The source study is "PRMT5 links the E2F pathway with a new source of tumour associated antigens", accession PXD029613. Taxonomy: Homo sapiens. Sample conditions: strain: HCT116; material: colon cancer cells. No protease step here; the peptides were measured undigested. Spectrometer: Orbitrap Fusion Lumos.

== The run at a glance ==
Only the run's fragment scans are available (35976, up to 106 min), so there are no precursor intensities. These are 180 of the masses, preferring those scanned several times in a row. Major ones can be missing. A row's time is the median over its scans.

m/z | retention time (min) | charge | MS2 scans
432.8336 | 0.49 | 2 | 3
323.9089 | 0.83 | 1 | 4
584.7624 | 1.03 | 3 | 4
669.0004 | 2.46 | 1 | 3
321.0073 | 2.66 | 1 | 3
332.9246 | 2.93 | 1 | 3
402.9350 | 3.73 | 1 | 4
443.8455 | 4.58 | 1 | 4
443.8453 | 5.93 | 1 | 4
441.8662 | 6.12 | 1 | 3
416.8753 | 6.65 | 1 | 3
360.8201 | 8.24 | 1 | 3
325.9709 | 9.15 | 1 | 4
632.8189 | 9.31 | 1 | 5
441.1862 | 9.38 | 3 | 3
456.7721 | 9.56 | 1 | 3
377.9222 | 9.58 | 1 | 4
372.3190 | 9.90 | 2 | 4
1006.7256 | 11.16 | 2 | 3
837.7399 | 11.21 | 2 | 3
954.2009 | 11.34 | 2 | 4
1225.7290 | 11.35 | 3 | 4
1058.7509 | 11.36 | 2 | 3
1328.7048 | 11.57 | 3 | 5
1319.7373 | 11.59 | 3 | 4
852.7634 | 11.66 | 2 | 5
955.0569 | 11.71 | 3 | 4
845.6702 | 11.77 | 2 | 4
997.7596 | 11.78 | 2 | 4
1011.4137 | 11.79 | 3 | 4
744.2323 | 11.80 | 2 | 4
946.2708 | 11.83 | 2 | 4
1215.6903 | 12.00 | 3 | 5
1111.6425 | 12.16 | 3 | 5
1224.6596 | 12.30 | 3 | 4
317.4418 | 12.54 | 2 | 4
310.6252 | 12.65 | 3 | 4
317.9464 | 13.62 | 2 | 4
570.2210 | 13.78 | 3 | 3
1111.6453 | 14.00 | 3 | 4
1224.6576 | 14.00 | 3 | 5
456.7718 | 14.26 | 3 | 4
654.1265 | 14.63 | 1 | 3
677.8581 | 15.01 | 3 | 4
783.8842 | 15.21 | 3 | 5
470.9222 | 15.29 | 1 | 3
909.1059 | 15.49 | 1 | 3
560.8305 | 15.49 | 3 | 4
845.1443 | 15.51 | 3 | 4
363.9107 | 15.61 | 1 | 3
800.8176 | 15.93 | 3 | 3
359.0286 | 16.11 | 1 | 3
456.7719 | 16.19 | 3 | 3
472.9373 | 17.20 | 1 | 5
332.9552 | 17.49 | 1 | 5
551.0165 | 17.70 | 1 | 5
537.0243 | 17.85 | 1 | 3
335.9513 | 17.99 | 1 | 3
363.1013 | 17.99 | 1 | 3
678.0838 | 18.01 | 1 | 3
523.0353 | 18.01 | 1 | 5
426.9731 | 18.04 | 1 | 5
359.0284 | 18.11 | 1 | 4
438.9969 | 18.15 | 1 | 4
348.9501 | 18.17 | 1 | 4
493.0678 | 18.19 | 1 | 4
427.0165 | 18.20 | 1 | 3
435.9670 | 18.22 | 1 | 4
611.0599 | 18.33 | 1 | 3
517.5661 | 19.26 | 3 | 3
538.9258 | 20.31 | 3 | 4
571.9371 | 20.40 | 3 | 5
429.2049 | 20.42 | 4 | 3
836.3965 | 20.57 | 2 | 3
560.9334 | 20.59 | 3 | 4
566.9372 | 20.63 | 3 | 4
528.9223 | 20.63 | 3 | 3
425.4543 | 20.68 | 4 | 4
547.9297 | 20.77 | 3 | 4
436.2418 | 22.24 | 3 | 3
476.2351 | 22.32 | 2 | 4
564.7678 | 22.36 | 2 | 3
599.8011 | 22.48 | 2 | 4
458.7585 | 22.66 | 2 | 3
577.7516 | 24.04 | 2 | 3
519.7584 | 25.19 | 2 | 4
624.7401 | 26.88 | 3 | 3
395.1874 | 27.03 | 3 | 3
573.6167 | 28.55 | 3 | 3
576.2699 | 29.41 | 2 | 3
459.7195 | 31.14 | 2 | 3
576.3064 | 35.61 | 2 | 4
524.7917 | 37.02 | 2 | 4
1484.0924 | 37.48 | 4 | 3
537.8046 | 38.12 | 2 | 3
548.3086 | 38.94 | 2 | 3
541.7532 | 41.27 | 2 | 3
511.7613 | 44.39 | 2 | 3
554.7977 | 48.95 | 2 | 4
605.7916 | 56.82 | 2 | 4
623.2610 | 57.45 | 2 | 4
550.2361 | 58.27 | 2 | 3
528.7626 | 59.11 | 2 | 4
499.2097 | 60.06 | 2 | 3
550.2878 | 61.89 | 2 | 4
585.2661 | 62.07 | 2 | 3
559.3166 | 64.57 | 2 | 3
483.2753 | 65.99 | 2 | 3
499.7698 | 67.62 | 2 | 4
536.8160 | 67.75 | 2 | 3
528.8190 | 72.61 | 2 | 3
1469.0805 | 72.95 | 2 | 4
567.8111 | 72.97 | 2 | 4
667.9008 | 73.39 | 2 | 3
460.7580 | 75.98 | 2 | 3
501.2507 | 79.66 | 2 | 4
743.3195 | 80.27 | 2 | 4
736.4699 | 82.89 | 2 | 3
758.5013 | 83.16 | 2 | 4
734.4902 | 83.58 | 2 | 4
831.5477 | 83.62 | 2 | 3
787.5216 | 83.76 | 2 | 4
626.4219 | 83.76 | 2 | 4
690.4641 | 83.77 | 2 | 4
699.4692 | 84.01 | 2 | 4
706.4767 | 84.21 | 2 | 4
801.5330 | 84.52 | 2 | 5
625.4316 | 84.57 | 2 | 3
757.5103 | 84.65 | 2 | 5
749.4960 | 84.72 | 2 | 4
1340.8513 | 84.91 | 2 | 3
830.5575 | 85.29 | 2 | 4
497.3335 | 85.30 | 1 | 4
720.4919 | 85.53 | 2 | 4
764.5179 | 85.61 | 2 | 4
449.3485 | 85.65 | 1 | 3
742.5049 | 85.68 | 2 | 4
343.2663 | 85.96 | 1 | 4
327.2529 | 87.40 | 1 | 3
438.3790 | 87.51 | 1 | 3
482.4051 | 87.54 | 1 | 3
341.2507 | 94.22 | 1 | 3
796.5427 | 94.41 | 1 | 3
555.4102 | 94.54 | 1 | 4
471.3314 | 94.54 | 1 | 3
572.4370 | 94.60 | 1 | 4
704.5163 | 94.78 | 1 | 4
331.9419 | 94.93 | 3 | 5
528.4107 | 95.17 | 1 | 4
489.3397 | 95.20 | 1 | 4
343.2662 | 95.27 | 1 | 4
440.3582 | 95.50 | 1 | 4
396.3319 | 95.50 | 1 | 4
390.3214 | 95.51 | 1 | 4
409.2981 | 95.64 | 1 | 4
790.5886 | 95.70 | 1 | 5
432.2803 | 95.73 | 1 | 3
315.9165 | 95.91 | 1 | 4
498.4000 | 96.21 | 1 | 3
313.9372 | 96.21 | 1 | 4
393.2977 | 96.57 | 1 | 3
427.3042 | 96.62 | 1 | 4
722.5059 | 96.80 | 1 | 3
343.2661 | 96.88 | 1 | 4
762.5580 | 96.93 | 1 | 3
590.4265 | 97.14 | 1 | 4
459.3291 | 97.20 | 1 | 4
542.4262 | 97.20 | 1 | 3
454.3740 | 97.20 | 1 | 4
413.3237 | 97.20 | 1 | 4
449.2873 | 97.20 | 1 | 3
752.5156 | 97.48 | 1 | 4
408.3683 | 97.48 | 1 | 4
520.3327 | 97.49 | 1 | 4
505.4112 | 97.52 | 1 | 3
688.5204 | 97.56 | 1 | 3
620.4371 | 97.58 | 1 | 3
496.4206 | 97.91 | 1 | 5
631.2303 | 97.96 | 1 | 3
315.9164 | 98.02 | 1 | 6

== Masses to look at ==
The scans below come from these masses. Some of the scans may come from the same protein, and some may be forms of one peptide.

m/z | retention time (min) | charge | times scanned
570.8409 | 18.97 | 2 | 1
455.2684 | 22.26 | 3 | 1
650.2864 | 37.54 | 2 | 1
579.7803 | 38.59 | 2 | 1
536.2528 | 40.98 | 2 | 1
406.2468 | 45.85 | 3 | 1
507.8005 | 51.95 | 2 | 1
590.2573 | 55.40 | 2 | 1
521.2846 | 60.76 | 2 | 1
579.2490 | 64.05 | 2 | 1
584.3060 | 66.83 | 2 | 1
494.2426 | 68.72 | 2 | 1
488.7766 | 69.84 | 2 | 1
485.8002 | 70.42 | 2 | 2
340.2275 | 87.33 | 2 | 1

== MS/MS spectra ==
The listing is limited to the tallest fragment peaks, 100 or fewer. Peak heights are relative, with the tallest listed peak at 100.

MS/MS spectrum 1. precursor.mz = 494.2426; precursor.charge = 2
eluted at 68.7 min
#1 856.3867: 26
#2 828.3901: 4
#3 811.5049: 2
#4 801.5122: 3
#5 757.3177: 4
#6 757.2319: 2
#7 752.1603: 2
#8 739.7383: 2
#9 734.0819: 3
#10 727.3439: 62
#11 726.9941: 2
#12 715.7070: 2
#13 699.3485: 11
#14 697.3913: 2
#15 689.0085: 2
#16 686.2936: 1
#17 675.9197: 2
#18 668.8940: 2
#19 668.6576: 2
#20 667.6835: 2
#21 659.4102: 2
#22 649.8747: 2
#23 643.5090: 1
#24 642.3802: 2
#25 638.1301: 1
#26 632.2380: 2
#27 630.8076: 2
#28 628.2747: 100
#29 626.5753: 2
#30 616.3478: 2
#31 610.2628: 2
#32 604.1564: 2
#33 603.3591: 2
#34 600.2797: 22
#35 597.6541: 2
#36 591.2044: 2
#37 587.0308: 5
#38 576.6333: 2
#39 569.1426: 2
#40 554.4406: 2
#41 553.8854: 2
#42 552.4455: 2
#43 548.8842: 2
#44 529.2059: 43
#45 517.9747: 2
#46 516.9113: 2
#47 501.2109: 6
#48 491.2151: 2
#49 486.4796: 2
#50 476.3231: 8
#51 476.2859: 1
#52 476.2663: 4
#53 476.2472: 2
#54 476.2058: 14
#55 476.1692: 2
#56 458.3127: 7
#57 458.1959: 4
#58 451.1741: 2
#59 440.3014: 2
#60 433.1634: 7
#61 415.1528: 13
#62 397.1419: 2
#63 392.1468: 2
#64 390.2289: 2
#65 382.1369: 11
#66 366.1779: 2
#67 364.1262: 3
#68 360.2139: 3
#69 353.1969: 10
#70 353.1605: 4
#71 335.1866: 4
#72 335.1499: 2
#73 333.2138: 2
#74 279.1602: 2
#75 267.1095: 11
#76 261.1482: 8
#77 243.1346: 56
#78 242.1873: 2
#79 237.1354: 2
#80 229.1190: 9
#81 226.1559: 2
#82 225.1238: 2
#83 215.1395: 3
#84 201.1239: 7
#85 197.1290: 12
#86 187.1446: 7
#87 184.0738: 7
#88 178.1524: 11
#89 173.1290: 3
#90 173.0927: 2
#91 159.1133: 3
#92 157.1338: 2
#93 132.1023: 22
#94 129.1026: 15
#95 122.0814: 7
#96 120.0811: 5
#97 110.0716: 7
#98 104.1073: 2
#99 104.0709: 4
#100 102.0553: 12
Proposed sequence: HEDFVVEL [0.99]
Source protein: Transcription termination factor 2 (TTF2, Q9UNY4)
Peak labels: 102.0553: Imm-E, 110.0716: Imm-H, 120.0811: Imm-F, 132.1023: y1, 201.1239: int. VE-CO, 229.1190: int. VE, 243.1346: y2-H2O, 261.1482: y2, 267.1095: b2, 360.2139: y3, 364.1262: b3-H2O, 382.1369: b3, 392.1468: int. EDF, 491.2151: int. EDFV, 501.2109: a4, 529.2059: b4, 600.2797: a5, 610.2628: b5-H2O, 628.2747: b5, 699.3485: a6, 727.3439: b6, 828.3901: a7, 856.3867: b7

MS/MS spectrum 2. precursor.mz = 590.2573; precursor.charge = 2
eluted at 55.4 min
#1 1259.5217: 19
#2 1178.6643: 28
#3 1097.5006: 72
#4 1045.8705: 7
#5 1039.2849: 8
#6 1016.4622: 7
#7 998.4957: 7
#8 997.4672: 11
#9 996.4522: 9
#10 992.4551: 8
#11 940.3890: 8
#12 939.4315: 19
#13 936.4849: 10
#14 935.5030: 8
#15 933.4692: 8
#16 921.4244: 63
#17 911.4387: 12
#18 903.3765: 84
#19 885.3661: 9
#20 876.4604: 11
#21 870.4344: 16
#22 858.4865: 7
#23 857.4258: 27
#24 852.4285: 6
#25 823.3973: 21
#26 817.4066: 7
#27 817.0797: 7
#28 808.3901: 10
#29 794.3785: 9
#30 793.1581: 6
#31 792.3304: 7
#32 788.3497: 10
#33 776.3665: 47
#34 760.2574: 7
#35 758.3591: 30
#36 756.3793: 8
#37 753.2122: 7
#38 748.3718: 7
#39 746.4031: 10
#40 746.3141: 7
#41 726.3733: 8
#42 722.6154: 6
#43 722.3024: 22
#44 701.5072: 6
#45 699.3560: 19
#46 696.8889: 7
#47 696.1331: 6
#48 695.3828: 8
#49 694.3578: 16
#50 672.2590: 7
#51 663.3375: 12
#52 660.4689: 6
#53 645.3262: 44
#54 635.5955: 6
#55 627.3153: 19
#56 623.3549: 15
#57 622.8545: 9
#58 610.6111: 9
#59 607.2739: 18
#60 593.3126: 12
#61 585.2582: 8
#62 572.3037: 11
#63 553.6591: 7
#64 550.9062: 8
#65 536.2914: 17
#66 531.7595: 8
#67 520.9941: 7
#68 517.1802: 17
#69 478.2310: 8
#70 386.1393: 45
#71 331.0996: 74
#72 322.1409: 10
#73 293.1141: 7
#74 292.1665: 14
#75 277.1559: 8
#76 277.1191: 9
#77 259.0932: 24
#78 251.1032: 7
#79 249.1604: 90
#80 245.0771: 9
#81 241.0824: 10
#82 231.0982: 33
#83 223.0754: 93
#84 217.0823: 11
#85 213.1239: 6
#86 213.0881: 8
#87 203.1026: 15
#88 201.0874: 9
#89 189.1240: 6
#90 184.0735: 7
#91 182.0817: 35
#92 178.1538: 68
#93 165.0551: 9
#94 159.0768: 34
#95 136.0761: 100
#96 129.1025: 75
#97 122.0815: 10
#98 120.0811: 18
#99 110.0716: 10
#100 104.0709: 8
Proposed sequence: EEYKLMYGM[Oxidation] [0.99]
Source protein: Trafficking protein particle complex subunit 1 (TRAPPC1, Q9Y5R8)
Peak labels: 136.0761: Imm-Y, 159.0768: y2-CH4SO, 223.0754: y2, 231.0982: a2, 241.0824: b2-H2O, 259.0932: b2, 322.1409: y3-CH4SO, 386.1393: y3, 517.1802: y4, 536.2914: int. YKLM, 645.3262: b5-H2O, 663.3375: b5, 694.3578: y6-CH4SO, 758.3591: y6, 776.3665: b6-H2O, 794.3785: b6, 857.4258: y7-CH4SO, 921.4244: y7, 939.4315: b7-H2O, 996.4522: b8-H2O

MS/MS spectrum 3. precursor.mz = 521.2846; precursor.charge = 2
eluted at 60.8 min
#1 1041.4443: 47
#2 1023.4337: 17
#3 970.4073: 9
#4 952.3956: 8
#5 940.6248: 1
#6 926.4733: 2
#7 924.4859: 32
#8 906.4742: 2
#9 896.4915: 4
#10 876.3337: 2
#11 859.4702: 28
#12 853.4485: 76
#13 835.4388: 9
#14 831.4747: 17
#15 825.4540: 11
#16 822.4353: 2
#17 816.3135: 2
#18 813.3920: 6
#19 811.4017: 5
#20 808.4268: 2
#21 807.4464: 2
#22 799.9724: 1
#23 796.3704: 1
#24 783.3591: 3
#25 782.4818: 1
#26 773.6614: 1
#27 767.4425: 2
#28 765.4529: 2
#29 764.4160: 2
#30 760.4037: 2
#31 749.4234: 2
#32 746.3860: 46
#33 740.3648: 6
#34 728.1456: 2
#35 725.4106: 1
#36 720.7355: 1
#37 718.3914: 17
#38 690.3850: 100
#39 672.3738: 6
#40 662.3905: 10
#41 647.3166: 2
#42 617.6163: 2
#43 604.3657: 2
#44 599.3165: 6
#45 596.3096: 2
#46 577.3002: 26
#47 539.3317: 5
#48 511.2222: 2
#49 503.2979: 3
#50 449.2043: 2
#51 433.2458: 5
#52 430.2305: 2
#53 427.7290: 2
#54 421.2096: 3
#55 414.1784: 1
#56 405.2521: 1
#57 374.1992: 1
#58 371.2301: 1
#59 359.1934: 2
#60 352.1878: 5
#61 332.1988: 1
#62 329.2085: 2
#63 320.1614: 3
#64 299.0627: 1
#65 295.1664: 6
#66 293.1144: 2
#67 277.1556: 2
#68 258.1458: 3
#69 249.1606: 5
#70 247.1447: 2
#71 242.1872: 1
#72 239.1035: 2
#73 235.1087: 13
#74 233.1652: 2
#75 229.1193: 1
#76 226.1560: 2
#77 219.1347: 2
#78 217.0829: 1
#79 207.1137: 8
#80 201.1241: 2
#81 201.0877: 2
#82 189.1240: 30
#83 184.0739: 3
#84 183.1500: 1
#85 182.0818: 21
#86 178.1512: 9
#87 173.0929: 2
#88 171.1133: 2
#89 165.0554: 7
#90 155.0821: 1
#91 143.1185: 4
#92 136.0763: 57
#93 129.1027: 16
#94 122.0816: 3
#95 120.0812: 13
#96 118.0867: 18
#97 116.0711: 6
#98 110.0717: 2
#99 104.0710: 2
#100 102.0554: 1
Proposed sequence: KETAFLYAV [0.50]; alternatively KETAFIYAV [0.50]
Source protein: Protein Wnt-9b (WNT9B, O14905) (or a close relative)
Peak labels (best match): 102.0554: Imm-E, 118.0867: y1, 120.0812: Imm-F, 136.0763: Imm-Y, 155.0821: int. TA-H2O, 171.1133: y2-H2O, 173.0929: int. TA, 189.1240: y2, 207.1137: int. YA-CO, 235.1087: int. YA, 249.1606: int. LY-CO, 258.1458: b2, 277.1556: int. LY, 320.1614: int. TAF, 332.1988: int. AFL, 352.1878: y3, 359.1934: b3, 430.2305: b4, 433.2458: int. TAFL, 449.2043: int. ETAF, 577.3002: b5, 662.3905: a6, 672.3738: b6-H2O, 690.3850: b6, 825.4540: a7, 835.4388: b7-H2O, 853.4485: b7, 896.4915: a8, 906.4742: b8-H2O, 924.4859: b8

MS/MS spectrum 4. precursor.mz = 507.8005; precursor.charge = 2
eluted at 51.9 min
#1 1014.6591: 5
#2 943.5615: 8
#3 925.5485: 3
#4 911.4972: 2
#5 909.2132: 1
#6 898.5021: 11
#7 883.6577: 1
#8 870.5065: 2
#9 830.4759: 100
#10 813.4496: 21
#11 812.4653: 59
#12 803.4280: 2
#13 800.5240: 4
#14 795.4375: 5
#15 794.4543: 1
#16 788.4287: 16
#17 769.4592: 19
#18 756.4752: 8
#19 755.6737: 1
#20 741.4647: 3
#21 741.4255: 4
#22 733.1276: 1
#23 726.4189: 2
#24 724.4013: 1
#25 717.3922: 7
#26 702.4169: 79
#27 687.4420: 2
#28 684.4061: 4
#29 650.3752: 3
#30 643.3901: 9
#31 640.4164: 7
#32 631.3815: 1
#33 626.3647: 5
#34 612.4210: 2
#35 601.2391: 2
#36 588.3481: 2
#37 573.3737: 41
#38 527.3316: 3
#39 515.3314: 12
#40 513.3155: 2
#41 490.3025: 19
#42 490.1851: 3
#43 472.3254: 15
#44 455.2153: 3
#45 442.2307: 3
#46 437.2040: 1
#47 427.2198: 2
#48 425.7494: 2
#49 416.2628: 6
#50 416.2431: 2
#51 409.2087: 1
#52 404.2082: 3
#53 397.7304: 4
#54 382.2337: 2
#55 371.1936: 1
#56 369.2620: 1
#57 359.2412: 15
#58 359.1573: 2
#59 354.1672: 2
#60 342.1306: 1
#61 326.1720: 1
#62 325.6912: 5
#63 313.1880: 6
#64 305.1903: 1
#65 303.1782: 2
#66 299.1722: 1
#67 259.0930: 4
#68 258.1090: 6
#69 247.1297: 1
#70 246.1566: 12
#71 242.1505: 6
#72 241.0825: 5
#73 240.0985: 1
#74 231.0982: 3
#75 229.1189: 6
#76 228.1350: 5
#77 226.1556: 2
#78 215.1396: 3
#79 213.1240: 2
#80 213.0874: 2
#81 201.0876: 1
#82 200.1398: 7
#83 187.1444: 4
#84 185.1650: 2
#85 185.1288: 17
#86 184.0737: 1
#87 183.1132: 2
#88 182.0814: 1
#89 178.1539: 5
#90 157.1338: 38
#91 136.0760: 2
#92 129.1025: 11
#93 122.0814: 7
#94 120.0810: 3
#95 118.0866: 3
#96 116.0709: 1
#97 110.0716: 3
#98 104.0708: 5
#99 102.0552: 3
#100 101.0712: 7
Proposed sequence: ALQETLIRA [0.99]
Source protein: Nuclear receptor subfamily 1 group D member 2 (NR1D2, Q14995)
Peak labels: 101.0712: Imm-Q, 102.0552: Imm-E, 157.1338: a2, 185.1288: b2, 187.1444: int. TL-CO, 213.0874: int. ET-H2O, 215.1396: int. TL, 231.0982: int. ET, 240.0985: int. QE-H2O, 242.1505: int. LQ, 246.1566: y2, 258.1090: int. QE, 313.1880: b3, 359.1573: int. QET, 359.2412: y3, 371.1936: int. LQE, 442.2307: b4, 472.3254: y4, 573.3737: y5, 684.4061: y6-H2O, 702.4169: y6, 812.4653: y7-H2O, 813.4496: y7-NH3, 830.4759: y7, 925.5485: b8, 943.5615: y8
Probably co-isolated: RVIGTLEEV (2+), giving 118.0866: y1, 247.1297: y2, 369.2620: b3, 527.3316: b5, 640.4164: b6, 769.4592: b7, 898.5021: b8

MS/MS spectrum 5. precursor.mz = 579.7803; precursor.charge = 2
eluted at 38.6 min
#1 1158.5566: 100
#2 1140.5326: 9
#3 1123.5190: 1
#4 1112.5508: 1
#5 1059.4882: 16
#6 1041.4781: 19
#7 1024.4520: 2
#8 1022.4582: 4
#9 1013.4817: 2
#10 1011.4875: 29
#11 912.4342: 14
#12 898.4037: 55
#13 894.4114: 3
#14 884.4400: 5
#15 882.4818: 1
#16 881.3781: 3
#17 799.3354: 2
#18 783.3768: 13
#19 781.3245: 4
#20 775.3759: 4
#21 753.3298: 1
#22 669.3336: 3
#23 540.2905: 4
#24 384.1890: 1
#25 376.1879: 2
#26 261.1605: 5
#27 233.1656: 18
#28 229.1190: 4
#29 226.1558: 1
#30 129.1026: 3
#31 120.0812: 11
Proposed sequence: FLDNERHEV [0.99]
Source protein: Serine/threonine-protein kinase N1 (PKN1, Q16512)
Peak labels: 120.0812: Imm-F, 229.1190: y2-H2O, 233.1656: a2, 261.1605: b2, 376.1879: b3, 384.1890: y3, 540.2905: y4, 669.3336: y5, 775.3759: b6, 783.3768: y6, 881.3781: y7-NH3, 884.4400: a7, 898.4037: y7, 912.4342: b7, 1011.4875: y8, 1013.4817: a8, 1024.4520: b8-NH3, 1041.4781: b8, 1158.5566: precursor

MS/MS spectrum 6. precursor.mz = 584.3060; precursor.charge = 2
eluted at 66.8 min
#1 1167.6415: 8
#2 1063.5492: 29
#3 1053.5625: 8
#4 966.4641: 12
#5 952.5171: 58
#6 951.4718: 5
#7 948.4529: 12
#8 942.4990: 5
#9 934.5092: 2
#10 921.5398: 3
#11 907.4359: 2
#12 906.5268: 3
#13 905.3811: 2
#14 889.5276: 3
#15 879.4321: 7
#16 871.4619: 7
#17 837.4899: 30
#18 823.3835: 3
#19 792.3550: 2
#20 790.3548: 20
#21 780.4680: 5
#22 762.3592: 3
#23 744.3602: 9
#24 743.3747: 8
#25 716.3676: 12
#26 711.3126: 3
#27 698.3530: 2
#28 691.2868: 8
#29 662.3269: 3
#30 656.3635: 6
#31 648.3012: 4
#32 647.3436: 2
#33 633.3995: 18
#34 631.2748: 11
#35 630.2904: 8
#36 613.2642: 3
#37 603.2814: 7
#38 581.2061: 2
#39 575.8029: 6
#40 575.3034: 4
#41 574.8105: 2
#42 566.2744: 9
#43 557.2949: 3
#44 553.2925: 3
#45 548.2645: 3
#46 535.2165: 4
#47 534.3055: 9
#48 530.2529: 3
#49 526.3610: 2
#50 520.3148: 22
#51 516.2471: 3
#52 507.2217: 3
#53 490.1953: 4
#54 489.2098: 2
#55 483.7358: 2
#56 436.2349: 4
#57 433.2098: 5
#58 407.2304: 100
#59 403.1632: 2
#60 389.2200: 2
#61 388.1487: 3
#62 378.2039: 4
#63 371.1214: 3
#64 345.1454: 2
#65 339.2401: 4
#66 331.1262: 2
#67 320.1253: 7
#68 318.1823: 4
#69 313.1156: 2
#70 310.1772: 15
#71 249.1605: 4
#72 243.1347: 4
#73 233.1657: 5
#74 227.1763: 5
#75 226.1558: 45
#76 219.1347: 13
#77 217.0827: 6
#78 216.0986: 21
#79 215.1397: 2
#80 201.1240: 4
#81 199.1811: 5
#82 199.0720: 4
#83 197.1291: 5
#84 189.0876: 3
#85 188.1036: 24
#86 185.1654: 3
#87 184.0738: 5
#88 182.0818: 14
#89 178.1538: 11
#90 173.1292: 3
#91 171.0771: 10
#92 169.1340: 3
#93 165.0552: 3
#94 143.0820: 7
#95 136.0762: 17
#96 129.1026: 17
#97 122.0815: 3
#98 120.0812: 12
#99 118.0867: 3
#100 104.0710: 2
Proposed sequence: NTDGFLLPKY [0.99]
Source protein: tRNA 2'-phosphotransferase 1 (TRPT1, Q86TN4)
Peak labels: 120.0812: Imm-F, 136.0762: Imm-Y, 182.0818: y1, 188.1036: a2, 189.0876: int. TD-CO, 199.0720: b2-NH3, 199.1811: int. LL-CO, 216.0986: b2, 217.0827: int. TD, 226.1558: int. PK, 227.1763: int. LL, 310.1772: y2, 313.1156: b3-H2O, 318.1823: int. GFL, 320.1253: int. DGF, 331.1262: b3, 339.2401: int. LPK, 371.1214: b4-NH3, 388.1487: b4, 389.2200: y3-H2O, 407.2304: y3, 433.2098: int. DGFL, 507.2217: a5, 520.3148: y4, 535.2165: b5, 575.3034: precursor-H2O^2, 630.2904: b6-H2O, 631.2748: b6-NH3, 633.3995: y5, 648.3012: b6, 743.3747: b7-H2O, 744.3602: b7-NH3, 780.4680: y6, 837.4899: y7, 934.5092: y8-H2O, 952.5171: y8, 1053.5625: y9

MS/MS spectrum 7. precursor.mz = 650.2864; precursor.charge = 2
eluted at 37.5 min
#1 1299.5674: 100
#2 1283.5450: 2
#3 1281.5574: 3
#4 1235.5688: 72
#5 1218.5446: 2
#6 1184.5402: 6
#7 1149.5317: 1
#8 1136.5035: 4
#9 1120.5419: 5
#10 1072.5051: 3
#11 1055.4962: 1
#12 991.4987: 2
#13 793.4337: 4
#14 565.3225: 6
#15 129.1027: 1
Proposed sequence: DEM[Oxidation]DLDRRAY [0.90]
Source protein: Adenine DNA glycosylase (MUTYH, Q9UIF7)
Peak labels: 565.3225: y4, 793.4337: y6, 991.4987: y8-CH4SO, 1055.4962: y8, 1120.5419: y9-CH4SO, 1184.5402: y9, 1299.5674: precursor

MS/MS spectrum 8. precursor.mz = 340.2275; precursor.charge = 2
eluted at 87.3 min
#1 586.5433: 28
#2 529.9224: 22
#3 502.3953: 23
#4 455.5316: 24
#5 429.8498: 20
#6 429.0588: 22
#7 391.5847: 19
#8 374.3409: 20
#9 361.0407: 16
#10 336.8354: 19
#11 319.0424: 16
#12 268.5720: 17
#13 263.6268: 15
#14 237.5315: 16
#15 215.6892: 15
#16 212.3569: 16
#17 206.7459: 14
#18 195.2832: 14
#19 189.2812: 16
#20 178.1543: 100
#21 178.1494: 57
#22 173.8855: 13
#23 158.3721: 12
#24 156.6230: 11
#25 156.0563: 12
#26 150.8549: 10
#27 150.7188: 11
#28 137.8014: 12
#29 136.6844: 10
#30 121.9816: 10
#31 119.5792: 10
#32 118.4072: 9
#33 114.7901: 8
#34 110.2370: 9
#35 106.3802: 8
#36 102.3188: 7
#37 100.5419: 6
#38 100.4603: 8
Proposed sequence: no confident match

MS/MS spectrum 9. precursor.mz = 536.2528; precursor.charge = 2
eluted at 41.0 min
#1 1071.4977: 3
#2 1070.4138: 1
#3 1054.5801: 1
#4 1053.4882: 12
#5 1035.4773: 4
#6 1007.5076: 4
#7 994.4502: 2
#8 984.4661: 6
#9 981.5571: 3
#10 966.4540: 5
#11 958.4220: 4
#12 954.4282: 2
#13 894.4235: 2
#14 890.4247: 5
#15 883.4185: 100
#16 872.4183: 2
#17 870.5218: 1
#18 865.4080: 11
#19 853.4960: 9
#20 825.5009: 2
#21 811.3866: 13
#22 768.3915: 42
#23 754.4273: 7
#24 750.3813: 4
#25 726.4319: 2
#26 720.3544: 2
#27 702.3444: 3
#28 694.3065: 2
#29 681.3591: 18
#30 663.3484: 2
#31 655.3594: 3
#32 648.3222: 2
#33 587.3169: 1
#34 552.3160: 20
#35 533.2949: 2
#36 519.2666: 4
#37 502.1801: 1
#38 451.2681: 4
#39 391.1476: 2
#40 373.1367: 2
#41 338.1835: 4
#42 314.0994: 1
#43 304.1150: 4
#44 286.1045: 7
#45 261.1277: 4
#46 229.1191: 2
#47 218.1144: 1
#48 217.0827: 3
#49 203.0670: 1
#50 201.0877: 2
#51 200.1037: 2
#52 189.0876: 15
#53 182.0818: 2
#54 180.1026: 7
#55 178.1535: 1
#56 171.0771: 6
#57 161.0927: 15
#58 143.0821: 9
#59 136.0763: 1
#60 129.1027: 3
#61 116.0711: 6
Proposed sequence: STDSETLRY [0.99]
Source protein: Synaptotagmin-like protein 2 (SYTL2, Q9HCH5)
Peak labels: 136.0763: Imm-Y, 161.0927: a2, 171.0771: b2-H2O, 182.0818: y1, 189.0876: b2, 203.0670: int. DS, 217.0827: int. TD, 286.1045: b3-H2O, 304.1150: b3, 338.1835: y2, 373.1367: b4-H2O, 391.1476: b4, 451.2681: y3, 502.1801: b5-H2O, 552.3160: y4, 663.3484: y5-H2O, 681.3591: y5, 750.3813: y6-H2O, 768.3915: y6, 865.4080: y7-H2O, 872.4183: b8-H2O, 883.4185: y7, 890.4247: b8, 966.4540: y8-H2O, 984.4661: y8, 1071.4977: precursor
Probably co-isolated: KLFHEVVQA (2+), giving 218.1144: y2, 655.3594: b5, 754.4273: b6, 853.4960: b7, 981.5571: b8

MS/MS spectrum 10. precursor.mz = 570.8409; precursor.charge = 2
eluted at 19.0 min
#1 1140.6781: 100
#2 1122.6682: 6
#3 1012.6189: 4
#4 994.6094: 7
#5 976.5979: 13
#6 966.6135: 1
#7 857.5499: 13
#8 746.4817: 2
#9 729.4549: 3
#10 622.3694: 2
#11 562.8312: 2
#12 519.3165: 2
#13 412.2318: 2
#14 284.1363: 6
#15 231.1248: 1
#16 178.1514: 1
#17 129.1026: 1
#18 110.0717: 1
Proposed sequence: RPKHPIKHQ [0.99]
Source protein: Alpha-S1-casein (CSN1S1, P02662, Bos taurus), a common contaminant
Peak labels: 110.0717: Imm-H, 284.1363: y2, 412.2318: y3, 519.3165: b4, 622.3694: y5, 729.4549: b6, 857.5499: b7, 966.6135: a8, 976.5979: b8-H2O, 994.6094: b8, 1140.6781: precursor

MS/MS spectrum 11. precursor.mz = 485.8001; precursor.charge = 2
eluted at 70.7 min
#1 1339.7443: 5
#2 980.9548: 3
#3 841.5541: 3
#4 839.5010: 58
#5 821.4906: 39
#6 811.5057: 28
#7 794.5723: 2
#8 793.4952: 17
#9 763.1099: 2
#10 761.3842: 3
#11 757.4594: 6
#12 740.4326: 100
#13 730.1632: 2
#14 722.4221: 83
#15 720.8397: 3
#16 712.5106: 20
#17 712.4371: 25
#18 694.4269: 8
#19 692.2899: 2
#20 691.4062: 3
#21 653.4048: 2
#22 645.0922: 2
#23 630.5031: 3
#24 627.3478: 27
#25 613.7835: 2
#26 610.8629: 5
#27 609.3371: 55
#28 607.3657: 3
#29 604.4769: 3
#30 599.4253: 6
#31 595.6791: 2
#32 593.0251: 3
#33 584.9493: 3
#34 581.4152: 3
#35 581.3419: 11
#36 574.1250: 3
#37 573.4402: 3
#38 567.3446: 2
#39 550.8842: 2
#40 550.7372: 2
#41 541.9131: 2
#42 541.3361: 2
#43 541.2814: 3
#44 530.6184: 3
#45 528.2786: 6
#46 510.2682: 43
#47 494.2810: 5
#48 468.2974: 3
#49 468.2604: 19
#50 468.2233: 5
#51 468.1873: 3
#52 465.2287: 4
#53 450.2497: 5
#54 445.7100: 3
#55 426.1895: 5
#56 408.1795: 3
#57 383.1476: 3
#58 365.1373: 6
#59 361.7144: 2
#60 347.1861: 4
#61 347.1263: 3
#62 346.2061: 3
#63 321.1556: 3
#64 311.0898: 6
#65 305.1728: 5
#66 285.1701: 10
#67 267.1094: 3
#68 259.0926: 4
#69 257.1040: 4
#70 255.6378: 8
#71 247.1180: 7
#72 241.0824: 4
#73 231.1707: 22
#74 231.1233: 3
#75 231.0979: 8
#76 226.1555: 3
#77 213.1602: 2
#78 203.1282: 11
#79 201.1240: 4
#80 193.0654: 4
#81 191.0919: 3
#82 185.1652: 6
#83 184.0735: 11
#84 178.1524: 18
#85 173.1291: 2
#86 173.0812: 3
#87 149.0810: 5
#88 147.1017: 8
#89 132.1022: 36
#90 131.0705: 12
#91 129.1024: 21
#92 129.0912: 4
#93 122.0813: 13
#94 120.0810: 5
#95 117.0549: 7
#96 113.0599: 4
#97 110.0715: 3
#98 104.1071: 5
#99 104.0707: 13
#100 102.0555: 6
Proposed sequence: EEIRVLVL [0.99]
Source protein: Probable ATP-dependent RNA helicase DDX60-like (DDX60L, Q5H9U9)
Peak labels: 102.0555: a1, 132.1022: y1, 213.1602: y2-H2O, 231.0979: a2, 231.1707: y2, 241.0824: b2-H2O, 255.6378: b4-H2O^2, 259.0926: b2, 305.1728: b5-H2O^2, 361.7144: b6-H2O^2, 510.2682: b4-H2O, 528.2786: b4, 599.4253: y5, 609.3371: b5-H2O, 627.3478: b5, 712.4371: a6, 712.5106: y6, 722.4221: b6-H2O, 740.4326: b6, 811.5057: a7, 821.4906: b7-H2O, 839.5010: b7, 841.5541: y7

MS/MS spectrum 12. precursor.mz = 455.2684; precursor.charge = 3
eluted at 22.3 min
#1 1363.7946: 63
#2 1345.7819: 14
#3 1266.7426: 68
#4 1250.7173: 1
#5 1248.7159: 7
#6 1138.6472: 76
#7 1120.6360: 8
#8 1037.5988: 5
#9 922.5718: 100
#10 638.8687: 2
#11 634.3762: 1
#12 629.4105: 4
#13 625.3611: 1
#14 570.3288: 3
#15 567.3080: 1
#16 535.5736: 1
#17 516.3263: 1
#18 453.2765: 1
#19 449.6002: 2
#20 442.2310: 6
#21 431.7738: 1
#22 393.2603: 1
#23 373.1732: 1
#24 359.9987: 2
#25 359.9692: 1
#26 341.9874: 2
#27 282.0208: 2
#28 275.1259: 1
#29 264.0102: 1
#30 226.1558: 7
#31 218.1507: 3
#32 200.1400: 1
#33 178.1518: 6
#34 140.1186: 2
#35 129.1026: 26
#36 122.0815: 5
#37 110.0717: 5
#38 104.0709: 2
Proposed sequence: PKTDHRLGKVGR [0.98]
Source protein: RNA transcription, translation and transport factor protein (RTRAF, Q9Y224)
Peak labels: 110.0717: Imm-H, 226.1558: b2, 393.2603: y7^2, 442.2310: b4, 453.2765: y8-NH3^2, 516.3263: y5, 625.3611: y11-NH3^2, 629.4105: y6, 922.5718: y8, 1037.5988: y9, 1120.6360: y10-H2O, 1138.6472: y10, 1266.7426: y11, 1363.7946: precursor

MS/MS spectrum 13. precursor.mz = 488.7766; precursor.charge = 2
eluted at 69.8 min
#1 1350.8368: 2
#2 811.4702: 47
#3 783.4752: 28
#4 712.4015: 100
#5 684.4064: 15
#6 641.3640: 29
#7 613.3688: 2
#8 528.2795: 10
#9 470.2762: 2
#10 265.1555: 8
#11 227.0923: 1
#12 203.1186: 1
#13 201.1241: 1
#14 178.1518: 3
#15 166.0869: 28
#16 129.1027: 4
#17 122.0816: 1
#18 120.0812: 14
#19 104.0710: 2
Proposed sequence: RELELAVF [0.99]
Source protein: Serine/threonine-protein kinase N1 (PKN1, Q16512)
Peak labels: 120.0812: Imm-F, 166.0869: y1, 265.1555: y2, 528.2795: b4, 613.3688: a5, 641.3640: b5, 684.4064: a6, 712.4015: b6, 783.4752: a7, 811.4702: b7

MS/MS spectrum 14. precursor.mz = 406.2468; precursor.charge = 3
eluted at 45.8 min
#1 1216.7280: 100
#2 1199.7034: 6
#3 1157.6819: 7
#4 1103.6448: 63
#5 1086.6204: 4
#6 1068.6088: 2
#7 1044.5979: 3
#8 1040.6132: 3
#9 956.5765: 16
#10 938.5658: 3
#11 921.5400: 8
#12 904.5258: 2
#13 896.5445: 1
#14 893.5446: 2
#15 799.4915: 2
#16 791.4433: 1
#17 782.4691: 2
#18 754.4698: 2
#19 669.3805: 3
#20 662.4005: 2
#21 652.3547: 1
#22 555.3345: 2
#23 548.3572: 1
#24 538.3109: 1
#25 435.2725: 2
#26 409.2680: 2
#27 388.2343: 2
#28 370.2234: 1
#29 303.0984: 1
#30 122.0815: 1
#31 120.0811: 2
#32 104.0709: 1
Proposed sequence: RRLENIRFL [0.90]
Source protein: NEDD8 ultimate buster 1 (NUB1, Q9Y5A7)
Peak labels: 120.0811: Imm-F, 409.2680: b3-NH3, 435.2725: y3, 538.3109: b4-NH3, 548.3572: y4, 555.3345: b4, 652.3547: b5-NH3, 662.4005: y5, 669.3805: b5, 754.4698: a6, 782.4691: b6, 791.4433: y6, 904.5258: y7, 921.5400: b7-NH3, 938.5658: b7, 1068.6088: b8-NH3, 1216.7280: precursor

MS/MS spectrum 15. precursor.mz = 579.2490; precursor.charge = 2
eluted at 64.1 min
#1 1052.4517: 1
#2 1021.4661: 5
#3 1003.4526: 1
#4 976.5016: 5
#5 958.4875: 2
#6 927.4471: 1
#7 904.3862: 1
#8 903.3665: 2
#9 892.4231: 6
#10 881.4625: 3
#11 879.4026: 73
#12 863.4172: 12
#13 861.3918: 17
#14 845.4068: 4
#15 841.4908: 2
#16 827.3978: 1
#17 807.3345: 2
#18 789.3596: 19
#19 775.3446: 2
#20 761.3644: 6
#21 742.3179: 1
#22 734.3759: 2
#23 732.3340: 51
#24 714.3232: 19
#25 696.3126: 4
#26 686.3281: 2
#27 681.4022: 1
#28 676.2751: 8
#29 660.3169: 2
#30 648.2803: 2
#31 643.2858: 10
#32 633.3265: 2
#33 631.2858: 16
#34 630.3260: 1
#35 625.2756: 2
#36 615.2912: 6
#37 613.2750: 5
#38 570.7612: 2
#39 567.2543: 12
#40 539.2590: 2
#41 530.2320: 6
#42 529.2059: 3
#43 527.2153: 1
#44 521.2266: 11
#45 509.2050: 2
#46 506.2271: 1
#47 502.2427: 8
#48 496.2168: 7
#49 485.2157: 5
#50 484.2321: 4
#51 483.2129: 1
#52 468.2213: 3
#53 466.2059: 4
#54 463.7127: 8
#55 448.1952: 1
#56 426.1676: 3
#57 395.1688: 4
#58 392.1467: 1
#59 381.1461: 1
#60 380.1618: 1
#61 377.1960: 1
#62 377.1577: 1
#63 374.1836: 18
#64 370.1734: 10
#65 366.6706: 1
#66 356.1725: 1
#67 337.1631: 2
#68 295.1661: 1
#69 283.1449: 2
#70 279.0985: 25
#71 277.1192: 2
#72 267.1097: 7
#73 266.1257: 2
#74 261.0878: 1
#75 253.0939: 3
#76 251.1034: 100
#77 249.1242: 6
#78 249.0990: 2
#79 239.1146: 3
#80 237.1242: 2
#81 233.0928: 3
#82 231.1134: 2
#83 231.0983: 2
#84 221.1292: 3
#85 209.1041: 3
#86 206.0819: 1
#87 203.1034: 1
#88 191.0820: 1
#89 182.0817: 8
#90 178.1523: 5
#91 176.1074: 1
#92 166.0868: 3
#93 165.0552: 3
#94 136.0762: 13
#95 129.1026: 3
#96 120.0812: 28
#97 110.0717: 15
Proposed sequence: DYFTEQHAF [0.99]
Source protein: Chondroitin sulfate synthase 2 (CHPF, Q8IZ52)
Peak labels: 110.0717: Imm-H, 120.0812: Imm-F, 136.0762: Imm-Y, 166.0868: y1, 203.1034: int. TE-CO, 209.1041: int. HA, 221.1292: int. FT-CO, 231.0983: int. TE, 231.1134: int. FT-H2O, 237.1242: y2, 249.1242: int. FT, 251.1034: a2, 261.0878: b2-H2O, 266.1257: int. QH, 279.0985: b2, 337.1631: int. QHA, 356.1725: y3-H2O, 366.6706: y6^2, 374.1836: y3, 377.1577: int. EQH-H2O, 395.1688: int. EQH, 426.1676: b3, 466.2059: int. EQHA, 484.2321: y4-H2O, 485.2157: y4-NH3, 496.2168: int. TEQH, 502.2427: y4, 506.2271: int. FTEQ, 509.2050: b4-H2O, 527.2153: b4, 613.2750: y5-H2O, 631.2858: y5, 714.3232: y6-H2O, 732.3340: y6, 861.3918: y7-H2O, 879.4026: y7, 903.3665: b7-H2O
Probably co-isolated: HEFDFIHDV (2+), giving 267.1097: b2, 370.1734: y3, 529.2059: b4, 630.3260: y5, 676.2751: b5, 789.3596: b6, 892.4231: y7, 1021.4661: y8

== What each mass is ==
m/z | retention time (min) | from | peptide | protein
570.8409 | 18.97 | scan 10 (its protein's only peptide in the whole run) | RPKHPIKHQ | CSN1S1 of Bos taurus, a contaminant (rests on one peptide)
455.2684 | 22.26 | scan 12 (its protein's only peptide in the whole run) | PKTDHRLGKVGR | RTRAF (rests on one peptide)
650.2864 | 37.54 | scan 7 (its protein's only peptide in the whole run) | DEM[Oxidation]DLDRRAY | MUTYH (rests on one peptide)
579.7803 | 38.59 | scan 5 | FLDNERHEV | PKN1
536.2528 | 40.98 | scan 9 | STDSETLRY | SYTL2
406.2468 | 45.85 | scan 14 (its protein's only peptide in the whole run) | RRLENIRFL | NUB1 (rests on one peptide)
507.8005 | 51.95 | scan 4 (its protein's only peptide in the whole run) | ALQETLIRA | NR1D2 (rests on one peptide)
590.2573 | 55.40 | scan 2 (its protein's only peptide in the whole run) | EEYKLMYGM[Oxidation] | TRAPPC1 (rests on one peptide)
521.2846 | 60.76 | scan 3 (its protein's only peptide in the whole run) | KETAFLYAV (I or L uncertain) | WNT9B (or a close relative) (rests on one peptide)
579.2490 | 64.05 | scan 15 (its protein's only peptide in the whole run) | DYFTEQHAF | CHPF (rests on one peptide)
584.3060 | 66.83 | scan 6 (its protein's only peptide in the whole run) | NTDGFLLPKY | TRPT1 (rests on one peptide)
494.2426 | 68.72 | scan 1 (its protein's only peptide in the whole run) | HEDFVVEL | TTF2 (rests on one peptide)
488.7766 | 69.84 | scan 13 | RELELAVF | PKN1
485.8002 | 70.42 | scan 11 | EEIRVLVL | DDX60L
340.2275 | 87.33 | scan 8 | not assigned | -

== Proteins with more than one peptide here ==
- Scans 5 and 13: 2 peptides of Serine/threonine-protein kinase N1 (PKN1, Q16512). These scans cover residues 427-434 and 452-460 of its 942 residues.